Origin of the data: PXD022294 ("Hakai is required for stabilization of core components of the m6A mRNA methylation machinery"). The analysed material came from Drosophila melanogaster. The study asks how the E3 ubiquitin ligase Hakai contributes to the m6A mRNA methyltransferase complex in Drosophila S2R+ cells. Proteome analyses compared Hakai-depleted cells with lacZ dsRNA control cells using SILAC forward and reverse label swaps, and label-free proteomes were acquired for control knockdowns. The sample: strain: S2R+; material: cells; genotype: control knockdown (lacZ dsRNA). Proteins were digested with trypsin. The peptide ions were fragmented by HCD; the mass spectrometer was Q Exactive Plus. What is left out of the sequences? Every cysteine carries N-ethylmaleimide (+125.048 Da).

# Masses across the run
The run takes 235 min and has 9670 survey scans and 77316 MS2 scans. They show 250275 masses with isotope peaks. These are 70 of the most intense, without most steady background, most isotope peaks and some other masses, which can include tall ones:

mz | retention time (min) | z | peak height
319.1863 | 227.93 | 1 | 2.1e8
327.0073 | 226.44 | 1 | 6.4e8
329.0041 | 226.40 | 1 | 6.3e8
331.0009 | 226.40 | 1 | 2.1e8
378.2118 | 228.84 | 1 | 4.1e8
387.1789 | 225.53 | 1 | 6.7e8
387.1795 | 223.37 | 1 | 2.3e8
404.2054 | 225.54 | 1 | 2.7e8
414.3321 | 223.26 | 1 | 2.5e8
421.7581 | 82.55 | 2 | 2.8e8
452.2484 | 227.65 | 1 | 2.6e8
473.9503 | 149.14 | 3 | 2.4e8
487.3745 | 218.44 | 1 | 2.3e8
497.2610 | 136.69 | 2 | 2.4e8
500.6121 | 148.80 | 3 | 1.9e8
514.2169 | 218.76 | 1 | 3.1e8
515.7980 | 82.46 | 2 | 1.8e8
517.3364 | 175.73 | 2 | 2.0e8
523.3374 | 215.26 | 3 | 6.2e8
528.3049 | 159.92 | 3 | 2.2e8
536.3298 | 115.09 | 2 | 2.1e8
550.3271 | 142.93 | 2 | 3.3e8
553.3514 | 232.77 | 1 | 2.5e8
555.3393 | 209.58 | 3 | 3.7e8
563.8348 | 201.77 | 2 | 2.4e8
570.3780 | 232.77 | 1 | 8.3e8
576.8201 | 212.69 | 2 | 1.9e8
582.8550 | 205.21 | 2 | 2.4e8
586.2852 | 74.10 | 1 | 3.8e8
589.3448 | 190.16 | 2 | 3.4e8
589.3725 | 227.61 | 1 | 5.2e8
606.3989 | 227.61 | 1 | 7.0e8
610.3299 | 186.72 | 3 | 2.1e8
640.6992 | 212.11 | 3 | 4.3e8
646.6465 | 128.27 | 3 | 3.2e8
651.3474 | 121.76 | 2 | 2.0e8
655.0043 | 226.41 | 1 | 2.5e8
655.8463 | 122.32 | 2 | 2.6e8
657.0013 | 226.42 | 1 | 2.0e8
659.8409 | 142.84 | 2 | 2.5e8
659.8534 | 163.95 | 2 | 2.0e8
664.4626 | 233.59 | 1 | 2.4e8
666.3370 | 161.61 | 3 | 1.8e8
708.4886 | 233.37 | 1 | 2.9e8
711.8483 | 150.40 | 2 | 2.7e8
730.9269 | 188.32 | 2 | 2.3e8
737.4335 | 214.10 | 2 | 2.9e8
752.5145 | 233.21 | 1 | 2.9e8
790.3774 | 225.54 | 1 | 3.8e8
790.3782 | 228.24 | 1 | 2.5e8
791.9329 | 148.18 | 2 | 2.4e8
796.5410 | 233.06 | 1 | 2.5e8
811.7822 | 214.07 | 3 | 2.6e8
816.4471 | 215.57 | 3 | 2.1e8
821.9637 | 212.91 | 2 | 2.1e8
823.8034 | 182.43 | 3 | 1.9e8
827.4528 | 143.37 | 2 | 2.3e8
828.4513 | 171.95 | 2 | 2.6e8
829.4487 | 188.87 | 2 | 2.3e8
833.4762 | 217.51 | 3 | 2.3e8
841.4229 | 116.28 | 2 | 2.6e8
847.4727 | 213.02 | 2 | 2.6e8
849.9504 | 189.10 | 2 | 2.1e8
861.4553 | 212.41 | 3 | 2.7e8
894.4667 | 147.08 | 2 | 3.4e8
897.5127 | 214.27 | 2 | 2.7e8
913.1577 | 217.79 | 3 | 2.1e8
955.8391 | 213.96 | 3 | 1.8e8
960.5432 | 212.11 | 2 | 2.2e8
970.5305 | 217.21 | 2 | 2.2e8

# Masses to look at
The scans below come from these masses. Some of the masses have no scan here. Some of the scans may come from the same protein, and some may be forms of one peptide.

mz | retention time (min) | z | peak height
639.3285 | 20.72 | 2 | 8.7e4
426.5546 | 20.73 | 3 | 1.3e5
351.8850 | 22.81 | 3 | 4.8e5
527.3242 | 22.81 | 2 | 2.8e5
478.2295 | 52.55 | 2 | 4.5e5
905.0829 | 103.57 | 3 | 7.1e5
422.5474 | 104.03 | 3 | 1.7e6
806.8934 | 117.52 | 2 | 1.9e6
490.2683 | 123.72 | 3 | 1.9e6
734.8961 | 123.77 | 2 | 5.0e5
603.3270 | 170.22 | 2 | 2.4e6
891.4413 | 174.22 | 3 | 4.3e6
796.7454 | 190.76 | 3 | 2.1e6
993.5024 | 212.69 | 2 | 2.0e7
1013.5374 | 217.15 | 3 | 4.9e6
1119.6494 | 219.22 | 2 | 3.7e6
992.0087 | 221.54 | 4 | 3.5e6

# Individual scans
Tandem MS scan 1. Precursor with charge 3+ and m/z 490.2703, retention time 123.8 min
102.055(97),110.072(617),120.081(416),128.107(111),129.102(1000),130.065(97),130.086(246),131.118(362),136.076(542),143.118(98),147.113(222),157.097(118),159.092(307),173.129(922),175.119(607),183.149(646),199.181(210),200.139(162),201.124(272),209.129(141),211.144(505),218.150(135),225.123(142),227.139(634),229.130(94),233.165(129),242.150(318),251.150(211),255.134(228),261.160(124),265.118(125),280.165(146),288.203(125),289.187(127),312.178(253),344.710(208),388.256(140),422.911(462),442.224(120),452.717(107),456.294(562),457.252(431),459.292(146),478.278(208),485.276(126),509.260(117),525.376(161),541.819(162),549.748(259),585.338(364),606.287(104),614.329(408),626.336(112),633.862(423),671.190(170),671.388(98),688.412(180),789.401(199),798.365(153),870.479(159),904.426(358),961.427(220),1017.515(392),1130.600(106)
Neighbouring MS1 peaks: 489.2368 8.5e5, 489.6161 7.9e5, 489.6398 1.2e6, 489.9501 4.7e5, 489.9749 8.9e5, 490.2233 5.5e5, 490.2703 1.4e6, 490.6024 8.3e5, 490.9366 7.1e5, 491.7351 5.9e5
Proposed peptide: IQPLLDYSNHLR
Confidence: 0.99
Protein: Bifunctional heparan sulfate N-deacetylase/N-sulfotransferase (sfl, Q9V3L1)
Explained peaks: 175.119 = y1 | 288.203 = y2 | 626.336 = y5 | 789.401 = y6 | 904.426 = y7 | 452.717 = y7++ | 1017.515 = y8 | 509.260 = y8++ | 1130.600 = y9 | 614.329 = y10++ | 242.150 = b2 | 225.123 = b2-NH3 | 110.072 = H immonium | 136.076 = Y immonium

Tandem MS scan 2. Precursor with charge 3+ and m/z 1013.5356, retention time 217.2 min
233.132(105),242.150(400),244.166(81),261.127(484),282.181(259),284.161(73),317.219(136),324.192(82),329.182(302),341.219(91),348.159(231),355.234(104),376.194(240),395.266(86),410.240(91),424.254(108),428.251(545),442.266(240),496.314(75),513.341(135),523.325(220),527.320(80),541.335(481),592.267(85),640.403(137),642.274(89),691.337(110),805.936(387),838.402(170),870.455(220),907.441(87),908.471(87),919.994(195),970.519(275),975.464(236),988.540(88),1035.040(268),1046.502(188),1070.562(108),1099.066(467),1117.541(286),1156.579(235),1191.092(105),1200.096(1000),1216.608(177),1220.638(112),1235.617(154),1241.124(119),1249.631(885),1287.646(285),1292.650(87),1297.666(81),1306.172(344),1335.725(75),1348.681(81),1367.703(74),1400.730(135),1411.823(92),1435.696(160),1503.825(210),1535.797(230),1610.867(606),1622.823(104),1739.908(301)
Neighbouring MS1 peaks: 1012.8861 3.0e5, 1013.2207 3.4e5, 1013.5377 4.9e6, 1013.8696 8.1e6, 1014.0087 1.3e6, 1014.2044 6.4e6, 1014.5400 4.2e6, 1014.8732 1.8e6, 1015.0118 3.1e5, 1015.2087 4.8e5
Proposed peptide: VSLQIVSDGAETVEPLLAVAAHFVTDSNR
Confidence: 0.99
Protein: RE25260p (CG2396, Q8SXT6)
Explained peaks: 376.194 = y3 | 592.267 = y5 | 691.337 = y6 | 838.402 = y7 | 975.464 = y8 | 1046.502 = y9 | 1117.541 = y10 | 1216.608 = y11 | 1287.646 = y12 | 1400.730 = y13 | 1610.867 = y15 | 805.936 = y15++ | 1739.908 = y16 | 870.455 = y16++ | 919.994 = y17++ | 1035.040 = y19++ | 1070.562 = y20++ | 1099.066 = y21++ | 1156.579 = y22++ | 1200.096 = y23++ | 1249.631 = y24++ | 1306.172 = y25++ | 428.251 = b4 | 541.335 = b5 | 640.403 = b6 | 970.519 = b10 | 1191.092 = y23-H2O++ | 1241.124 = y24-NH3++ | 1297.666 = y25-NH3++ | 282.181 = b3-H2O | 410.240 = b4-H2O | 523.325 = b5-H2O | 513.341 = a5 | 242.150 = int(LQ) | 329.182 = int(SLQ) | 341.219 = int(QIV) | 355.234 = int(LQI) | 395.266 = int(PLLA) | 442.266 = int(SLQI)

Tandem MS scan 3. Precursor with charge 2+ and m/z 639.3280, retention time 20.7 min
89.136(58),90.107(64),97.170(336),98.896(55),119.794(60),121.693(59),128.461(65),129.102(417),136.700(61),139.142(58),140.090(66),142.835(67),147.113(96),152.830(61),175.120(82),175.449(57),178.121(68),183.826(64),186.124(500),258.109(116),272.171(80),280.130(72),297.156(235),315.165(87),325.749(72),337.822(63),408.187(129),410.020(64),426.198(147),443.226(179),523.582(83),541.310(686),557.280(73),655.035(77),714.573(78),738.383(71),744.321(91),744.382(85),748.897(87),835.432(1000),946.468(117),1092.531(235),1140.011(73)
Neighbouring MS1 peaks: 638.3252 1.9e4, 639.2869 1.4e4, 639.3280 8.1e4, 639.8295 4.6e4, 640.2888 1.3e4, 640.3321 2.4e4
Proposed peptide: GKEQPGYQAATK
Confidence: 0.90
Protein: RE25260p (CG2396, Q8SXT6)
Explained peaks: 147.113 = y1 | 738.383 = y7 | 835.432 = y8 | 1092.531 = y10 | 186.124 = b2 | 315.165 = b3 | 443.226 = b4 | 129.102 = y1-H2O | 946.468 = y9-NH3 | 297.156 = b3-H2O | 426.198 = b4-NH3 | 258.109 = int(EQ)

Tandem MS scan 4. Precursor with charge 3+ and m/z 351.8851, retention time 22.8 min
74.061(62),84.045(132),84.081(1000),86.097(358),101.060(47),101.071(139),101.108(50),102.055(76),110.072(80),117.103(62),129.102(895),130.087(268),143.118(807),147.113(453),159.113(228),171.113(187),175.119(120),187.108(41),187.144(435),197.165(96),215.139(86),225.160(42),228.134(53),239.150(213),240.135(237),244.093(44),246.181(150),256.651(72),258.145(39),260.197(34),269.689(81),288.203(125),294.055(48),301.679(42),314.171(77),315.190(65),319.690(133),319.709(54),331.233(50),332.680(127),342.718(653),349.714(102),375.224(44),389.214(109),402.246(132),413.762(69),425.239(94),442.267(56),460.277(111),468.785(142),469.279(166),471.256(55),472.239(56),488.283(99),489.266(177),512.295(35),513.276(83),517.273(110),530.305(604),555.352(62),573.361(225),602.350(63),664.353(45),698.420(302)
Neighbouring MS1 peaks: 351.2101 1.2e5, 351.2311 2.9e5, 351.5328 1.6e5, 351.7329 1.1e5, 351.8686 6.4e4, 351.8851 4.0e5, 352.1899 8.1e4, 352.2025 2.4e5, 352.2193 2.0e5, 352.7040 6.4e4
Proposed peptide: VQKPIVNQK
Confidence: 0.99
Protein: RE25260p (CG2396, Q8SXT6)
Explained peaks: 147.113 = y1 | 74.061 = y1++ | 389.214 = y3 | 488.283 = y4 | 698.420 = y6 | 349.714 = y6++ | 413.762 = y7++ | 228.134 = b2 | 129.102 = y1-H2O | 130.087 = y1-NH3 | 258.145 = y2-NH3 | 471.256 = y4-NH3 | 469.279 = y8-NH3++ | 84.045 = Q-NH3 immonium | 84.081 = K-NH3 immonium | 86.097 = L/I immonium | 101.071 = Q immonium | 101.108 = K immonium

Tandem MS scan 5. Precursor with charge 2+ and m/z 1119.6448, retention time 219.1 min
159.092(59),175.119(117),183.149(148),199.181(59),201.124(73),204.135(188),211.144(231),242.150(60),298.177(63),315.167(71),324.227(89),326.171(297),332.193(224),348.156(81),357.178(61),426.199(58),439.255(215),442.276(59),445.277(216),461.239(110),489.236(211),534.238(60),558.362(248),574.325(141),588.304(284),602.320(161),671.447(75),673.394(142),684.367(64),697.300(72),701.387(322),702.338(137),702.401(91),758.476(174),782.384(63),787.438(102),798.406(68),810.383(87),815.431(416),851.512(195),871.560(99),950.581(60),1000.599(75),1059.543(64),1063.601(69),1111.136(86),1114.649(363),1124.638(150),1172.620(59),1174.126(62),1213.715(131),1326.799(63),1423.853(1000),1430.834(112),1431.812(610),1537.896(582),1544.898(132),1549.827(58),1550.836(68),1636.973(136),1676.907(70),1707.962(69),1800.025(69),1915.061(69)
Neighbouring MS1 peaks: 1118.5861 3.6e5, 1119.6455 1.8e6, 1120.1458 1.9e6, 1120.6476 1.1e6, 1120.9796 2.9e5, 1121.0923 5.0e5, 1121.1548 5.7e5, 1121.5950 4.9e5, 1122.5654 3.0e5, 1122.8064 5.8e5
Proposed peptide: LPLDYVNPLVNELSILLQGK
Confidence: 0.99
Protein: RE25260p (CG2396, Q8SXT6)
Explained peaks: 204.135 = y2 | 332.193 = y3 | 445.277 = y4 | 558.362 = y5 | 671.447 = y6 | 758.476 = y7 | 871.560 = y8 | 1000.599 = y9 | 1114.649 = y10 | 1213.715 = y11 | 1326.799 = y12 | 1423.853 = y13 | 1537.896 = y14 | 1636.973 = y15 | 1800.025 = y16 | 1915.061 = y17 | 211.144 = b2 | 324.227 = b3 | 439.255 = b4 | 602.320 = b5 | 701.387 = b6 | 815.431 = b7 | 1124.638 = b10 | 315.167 = y3-NH3 | 798.406 = b7-NH3 | 1549.827 = b14-H2O | 183.149 = a2 | 574.325 = a5 | 673.394 = a6 | 787.438 = a7 | 1111.136 = p-NH3++ | 201.124 = int(LS) | 242.150 = int(LQ) | 326.171 = int(PLD) | 357.178 = int(NEL) | 489.236 = int(PLDY) | 588.304 = int(PLDYV) | 1550.836 = b14-H2O isotope
Further peaks fit a co-eluting peptide: FAEWYLPTFSQGVLEVLLK (2+), giving 348.156 = b3 | 534.238 = b4 | 697.300 = b5 | 810.383 = b6 | 1430.834 = y13

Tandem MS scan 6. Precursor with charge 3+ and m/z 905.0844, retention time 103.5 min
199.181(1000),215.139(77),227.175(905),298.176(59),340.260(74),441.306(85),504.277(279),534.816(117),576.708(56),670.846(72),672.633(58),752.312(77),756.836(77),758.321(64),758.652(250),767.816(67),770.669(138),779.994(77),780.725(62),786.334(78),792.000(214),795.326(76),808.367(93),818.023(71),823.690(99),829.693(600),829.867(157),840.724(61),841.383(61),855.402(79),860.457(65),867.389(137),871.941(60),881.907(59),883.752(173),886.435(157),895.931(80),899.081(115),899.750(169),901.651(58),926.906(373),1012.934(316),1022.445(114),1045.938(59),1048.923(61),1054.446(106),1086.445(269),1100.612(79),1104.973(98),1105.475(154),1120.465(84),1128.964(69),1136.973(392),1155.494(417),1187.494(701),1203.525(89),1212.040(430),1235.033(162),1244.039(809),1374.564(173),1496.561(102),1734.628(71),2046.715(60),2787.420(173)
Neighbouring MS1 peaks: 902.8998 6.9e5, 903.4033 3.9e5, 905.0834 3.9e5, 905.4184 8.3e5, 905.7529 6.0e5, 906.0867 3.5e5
Proposed peptide: no reliable match

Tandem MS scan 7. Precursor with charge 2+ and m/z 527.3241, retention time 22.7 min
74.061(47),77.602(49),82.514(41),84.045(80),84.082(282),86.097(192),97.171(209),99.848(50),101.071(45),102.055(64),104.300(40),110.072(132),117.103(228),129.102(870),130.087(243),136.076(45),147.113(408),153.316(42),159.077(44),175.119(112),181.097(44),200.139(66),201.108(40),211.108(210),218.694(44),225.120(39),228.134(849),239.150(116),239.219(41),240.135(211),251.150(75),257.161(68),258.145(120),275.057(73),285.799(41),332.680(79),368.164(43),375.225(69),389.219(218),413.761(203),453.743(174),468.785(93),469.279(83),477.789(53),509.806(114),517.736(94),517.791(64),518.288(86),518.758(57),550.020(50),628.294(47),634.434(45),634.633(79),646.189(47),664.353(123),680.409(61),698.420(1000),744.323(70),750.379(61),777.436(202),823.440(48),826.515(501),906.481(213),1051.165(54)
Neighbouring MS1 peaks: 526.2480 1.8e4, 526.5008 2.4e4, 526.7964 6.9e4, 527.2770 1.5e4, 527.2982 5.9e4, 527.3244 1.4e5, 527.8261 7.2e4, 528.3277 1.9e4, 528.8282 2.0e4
The same neutral mass as scan 4, at another charge and at about the same time. The peaks in common include scan 4's b2, y1, y6 and y7++.
Proposed peptide: VQKPIVNQK
Confidence: 0.99
Protein: RE25260p (CG2396, Q8SXT6)
Explained peaks: 147.113 = y1 | 698.420 = y6 | 826.515 = y7 | 413.761 = y7++ | 477.789 = y8++ | 228.134 = b2 | 129.102 = y1-H2O | 130.087 = y1-NH3 | 257.161 = y2-H2O | 258.145 = y2-NH3 | 469.279 = y8-NH3++ | 211.108 = b2-NH3 | 200.139 = a2 | 84.045 = Q-NH3 immonium | 84.082 = K-NH3 immonium | 86.097 = L/I immonium | 101.071 = Q immonium

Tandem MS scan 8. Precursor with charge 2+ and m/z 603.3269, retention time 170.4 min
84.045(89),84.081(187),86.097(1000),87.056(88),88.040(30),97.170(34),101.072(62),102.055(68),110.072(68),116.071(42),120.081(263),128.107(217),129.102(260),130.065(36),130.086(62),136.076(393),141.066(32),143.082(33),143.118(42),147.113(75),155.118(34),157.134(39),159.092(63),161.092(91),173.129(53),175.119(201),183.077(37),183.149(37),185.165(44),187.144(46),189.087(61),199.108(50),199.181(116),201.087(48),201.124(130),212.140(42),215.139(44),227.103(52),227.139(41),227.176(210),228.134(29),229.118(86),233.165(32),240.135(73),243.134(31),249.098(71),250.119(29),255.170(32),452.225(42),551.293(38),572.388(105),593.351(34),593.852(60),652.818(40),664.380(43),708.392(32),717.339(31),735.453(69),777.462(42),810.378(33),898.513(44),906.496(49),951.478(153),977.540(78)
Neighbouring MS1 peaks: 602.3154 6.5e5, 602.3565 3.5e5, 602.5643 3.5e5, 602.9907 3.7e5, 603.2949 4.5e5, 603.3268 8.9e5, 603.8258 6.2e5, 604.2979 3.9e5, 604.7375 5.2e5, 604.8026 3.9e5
Proposed peptide: DIAELLVYNR
Confidence: 0.99
Protein: Bifunctional heparan sulfate N-deacetylase/N-sulfotransferase (sfl, Q9V3L1)
Explained peaks: 175.119 = y1 | 452.225 = y3 | 551.293 = y4 | 664.380 = y5 | 777.462 = y6 | 906.496 = y7 | 977.540 = y8 | 229.118 = b2 | 88.040 = a1 | 201.124 = a2 | 84.045 = E-H2O immonium | 86.097 = L/I immonium | 87.056 = N immonium | 102.055 = E immonium | 136.076 = Y immonium

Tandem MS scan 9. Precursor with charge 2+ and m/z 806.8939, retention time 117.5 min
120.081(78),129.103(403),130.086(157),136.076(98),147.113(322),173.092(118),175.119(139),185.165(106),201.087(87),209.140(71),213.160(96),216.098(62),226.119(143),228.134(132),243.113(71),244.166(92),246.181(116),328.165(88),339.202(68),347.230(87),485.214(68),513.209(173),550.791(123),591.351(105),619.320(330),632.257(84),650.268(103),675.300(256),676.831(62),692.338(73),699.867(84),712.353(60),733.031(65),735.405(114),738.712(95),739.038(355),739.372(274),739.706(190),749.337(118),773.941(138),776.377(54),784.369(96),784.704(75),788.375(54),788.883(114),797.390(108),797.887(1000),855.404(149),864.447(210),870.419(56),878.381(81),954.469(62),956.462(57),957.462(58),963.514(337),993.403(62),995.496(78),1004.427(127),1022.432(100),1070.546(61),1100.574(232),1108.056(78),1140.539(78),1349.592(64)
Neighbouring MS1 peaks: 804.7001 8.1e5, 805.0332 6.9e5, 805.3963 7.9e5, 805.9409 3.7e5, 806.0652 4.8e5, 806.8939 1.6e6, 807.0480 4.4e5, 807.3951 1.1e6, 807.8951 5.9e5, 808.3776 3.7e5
Proposed peptide: no confident match

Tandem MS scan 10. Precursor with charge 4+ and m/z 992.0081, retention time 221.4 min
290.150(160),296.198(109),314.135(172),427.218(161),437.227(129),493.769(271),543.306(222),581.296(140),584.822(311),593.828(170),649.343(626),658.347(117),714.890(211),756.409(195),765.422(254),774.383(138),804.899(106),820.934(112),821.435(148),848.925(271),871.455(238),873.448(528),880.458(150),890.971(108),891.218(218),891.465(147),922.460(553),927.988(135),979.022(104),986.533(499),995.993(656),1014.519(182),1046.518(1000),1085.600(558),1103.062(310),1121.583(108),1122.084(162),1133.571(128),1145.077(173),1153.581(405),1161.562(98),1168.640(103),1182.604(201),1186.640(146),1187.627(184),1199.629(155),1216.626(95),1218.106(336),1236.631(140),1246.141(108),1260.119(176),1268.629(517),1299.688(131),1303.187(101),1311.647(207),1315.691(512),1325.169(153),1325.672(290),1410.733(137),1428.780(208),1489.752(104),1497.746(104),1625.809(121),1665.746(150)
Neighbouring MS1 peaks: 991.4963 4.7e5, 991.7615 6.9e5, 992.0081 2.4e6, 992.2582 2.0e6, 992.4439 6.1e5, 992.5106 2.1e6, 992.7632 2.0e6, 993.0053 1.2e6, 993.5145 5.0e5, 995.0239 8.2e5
Proposed peptide: no confident match

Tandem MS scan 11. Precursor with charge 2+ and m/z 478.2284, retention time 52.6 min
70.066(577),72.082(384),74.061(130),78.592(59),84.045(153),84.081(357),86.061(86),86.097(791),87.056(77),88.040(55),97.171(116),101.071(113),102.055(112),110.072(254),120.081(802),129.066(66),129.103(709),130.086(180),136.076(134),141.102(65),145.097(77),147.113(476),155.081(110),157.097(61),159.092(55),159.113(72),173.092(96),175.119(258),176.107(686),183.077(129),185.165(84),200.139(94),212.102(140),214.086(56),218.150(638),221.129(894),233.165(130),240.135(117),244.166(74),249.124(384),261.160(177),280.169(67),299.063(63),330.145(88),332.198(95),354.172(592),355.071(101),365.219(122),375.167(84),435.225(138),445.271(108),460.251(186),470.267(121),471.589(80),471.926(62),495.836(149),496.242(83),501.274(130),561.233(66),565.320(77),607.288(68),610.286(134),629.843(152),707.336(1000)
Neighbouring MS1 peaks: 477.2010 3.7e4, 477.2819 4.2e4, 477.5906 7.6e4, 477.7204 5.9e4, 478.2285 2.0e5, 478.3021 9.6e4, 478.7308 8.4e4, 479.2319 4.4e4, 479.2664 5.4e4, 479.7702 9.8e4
Proposed peptide: FTPNYGEK
Confidence: 0.95
Protein: RE25260p (CG2396, Q8SXT6)
Explained peaks: 147.113 = y1 | 496.242 = y4 | 610.286 = y5 | 707.336 = y6 | 354.172 = y6++ | 249.124 = b2 | 129.103 = y1-H2O | 130.086 = y1-NH3 | 221.129 = a2 | 375.167 = int(PNY) | 561.233 = int(PNYGE) | 70.066 = P immonium | 74.061 = T immonium | 84.045 = E-H2O immonium | 84.081 = K-NH3 immonium | 87.056 = N immonium | 102.055 = E immonium | 120.081 = F immonium | 136.076 = Y immonium

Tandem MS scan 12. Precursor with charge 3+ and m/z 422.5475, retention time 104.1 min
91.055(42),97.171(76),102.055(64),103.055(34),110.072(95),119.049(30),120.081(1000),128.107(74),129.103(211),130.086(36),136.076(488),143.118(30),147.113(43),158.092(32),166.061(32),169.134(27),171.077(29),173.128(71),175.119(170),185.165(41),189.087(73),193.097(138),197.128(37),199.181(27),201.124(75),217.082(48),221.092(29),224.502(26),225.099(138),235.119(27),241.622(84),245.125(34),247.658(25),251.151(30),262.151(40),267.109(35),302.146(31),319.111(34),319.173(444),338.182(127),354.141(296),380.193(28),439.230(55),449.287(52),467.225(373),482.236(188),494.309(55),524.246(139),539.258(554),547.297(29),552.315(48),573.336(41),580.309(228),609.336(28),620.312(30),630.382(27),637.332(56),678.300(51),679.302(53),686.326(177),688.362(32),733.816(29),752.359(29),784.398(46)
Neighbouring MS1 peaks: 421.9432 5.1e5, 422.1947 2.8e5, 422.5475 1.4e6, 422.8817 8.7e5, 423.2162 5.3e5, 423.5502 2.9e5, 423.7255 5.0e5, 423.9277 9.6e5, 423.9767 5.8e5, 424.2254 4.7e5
Proposed peptide: SHEILFGYGSR
Confidence: 0.99
Protein: RE25260p (CG2396, Q8SXT6)
Explained peaks: 175.119 = y1 | 262.151 = y2 | 319.173 = y3 | 482.236 = y4 | 241.622 = y4++ | 539.258 = y5 | 686.326 = y6 | 225.099 = b2 | 354.141 = b3 | 467.225 = b4 | 580.309 = b5 | 784.398 = b7 | 158.092 = y1-NH3 | 245.125 = y2-NH3 | 302.146 = y3-NH3 | 439.230 = a4 | 552.315 = a5 | 193.097 = int(GY-CO) | 221.092 = int(GY) | 267.109 = int(HE) | 380.193 = int(HEI) | 102.055 = E immonium | 110.072 = H immonium | 120.081 = F immonium | 136.076 = Y immonium

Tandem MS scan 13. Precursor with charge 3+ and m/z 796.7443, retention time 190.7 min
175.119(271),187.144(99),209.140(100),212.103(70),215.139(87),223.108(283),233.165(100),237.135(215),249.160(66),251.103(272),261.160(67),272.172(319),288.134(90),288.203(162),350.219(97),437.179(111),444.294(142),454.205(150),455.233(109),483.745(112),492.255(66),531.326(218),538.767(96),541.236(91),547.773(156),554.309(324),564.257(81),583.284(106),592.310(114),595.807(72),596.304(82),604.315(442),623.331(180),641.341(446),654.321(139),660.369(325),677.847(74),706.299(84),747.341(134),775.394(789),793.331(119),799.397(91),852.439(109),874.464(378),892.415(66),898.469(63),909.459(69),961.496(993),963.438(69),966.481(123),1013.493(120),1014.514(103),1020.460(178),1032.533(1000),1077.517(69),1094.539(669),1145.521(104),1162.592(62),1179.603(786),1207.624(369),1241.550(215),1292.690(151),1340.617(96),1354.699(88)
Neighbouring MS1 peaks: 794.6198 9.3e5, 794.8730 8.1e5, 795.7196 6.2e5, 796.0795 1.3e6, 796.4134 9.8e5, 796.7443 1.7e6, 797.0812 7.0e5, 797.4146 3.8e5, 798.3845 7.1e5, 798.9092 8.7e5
Proposed peptide: HVLGFSPNGGQLFASVDESGVLR isolated at M+2
Confidence: 0.99
Protein: RE25260p (CG2396, Q8SXT6)
Explained peaks: 175.119 = y1 | 288.203 = y2 | 444.294 = y4 | 531.326 = y5 | 660.369 = y6 | 775.394 = y7 | 874.464 = y8 | 961.496 = y9 | 1032.533 = y10 | 1179.603 = y11 | 1292.690 = y12 | 237.135 = b2 | 350.219 = b3 | 554.309 = b5 | 641.341 = b6 | 852.439 = b8 | 909.459 = b9 | 455.233 = b9++ | 966.481 = b10 | 483.745 = b10++ | 1094.539 = b11 | 547.773 = b11++ | 1207.624 = b12 | 604.315 = b12++ | 1354.699 = b13 | 677.847 = b13++ | 1014.514 = y10-H2O | 623.331 = b6-H2O | 1077.517 = b11-NH3 | 538.767 = b11-H2O++ | 595.807 = b12-NH3++ | 209.140 = a2 | 212.103 = int(PN) | 233.165 = int(LF-CO) | 261.160 = int(LF) | 454.205 = int(PNGGQ) | 596.304 = b12-NH3++ isotope

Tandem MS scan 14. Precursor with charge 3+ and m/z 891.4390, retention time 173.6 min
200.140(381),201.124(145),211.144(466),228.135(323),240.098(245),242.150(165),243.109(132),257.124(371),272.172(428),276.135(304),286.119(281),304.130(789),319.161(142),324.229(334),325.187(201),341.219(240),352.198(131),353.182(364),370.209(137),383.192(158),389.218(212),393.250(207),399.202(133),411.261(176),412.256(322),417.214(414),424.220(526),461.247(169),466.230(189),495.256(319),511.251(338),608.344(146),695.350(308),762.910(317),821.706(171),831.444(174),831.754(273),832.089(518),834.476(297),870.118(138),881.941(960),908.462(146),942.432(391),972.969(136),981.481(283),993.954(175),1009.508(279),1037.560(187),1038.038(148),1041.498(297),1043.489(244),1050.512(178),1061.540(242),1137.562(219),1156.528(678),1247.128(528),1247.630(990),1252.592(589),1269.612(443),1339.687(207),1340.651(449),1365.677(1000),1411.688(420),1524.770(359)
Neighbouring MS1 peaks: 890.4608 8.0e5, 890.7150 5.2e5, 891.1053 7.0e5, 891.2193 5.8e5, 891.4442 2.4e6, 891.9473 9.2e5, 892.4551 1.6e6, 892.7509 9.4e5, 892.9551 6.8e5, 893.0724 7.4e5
Proposed peptide: unknown

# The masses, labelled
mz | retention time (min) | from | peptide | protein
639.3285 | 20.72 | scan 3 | GKEQPGYQAATK | RE25260p (Q8SXT6)
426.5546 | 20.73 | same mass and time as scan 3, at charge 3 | GKEQPGYQAATK | RE25260p (Q8SXT6)
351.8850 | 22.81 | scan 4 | VQKPIVNQK | RE25260p (Q8SXT6)
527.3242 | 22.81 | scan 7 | VQKPIVNQK | RE25260p (Q8SXT6)
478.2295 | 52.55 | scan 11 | FTPNYGEK | RE25260p (Q8SXT6)
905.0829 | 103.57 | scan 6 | unknown | -
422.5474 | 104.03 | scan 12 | SHEILFGYGSR | RE25260p (Q8SXT6)
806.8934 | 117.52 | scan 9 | unknown | -
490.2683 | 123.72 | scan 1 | IQPLLDYSNHLR | sfl
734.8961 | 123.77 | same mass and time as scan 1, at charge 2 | IQPLLDYSNHLR | sfl
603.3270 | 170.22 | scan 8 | DIAELLVYNR | sfl
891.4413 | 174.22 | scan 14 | unknown | -
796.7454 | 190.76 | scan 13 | HVLGFSPNGGQLFASVDESGVLR isolated at M+2 | RE25260p (Q8SXT6)
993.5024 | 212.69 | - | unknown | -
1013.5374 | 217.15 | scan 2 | VSLQIVSDGAETVEPLLAVAAHFVTDSNR | RE25260p (Q8SXT6)
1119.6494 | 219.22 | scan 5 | LPLDYVNPLVNELSILLQGK | RE25260p (Q8SXT6)
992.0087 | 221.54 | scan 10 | unknown | -

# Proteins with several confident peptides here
- Scans 1 and 8: 2 peptides of Bifunctional heparan sulfate N-deacetylase/N-sulfotransferase (sfl, Q9V3L1). These scans cover residues 258-267 and 963-974 of its 1048 residues.
- Scans 2, 3, 4, 5, 7, 11, 12 and 13: 7 peptides of RE25260p (CG2396, Q8SXT6). These scans cover residues 7-29, 290-329, 337-344, 362-382 and 462-481 of its 620 residues.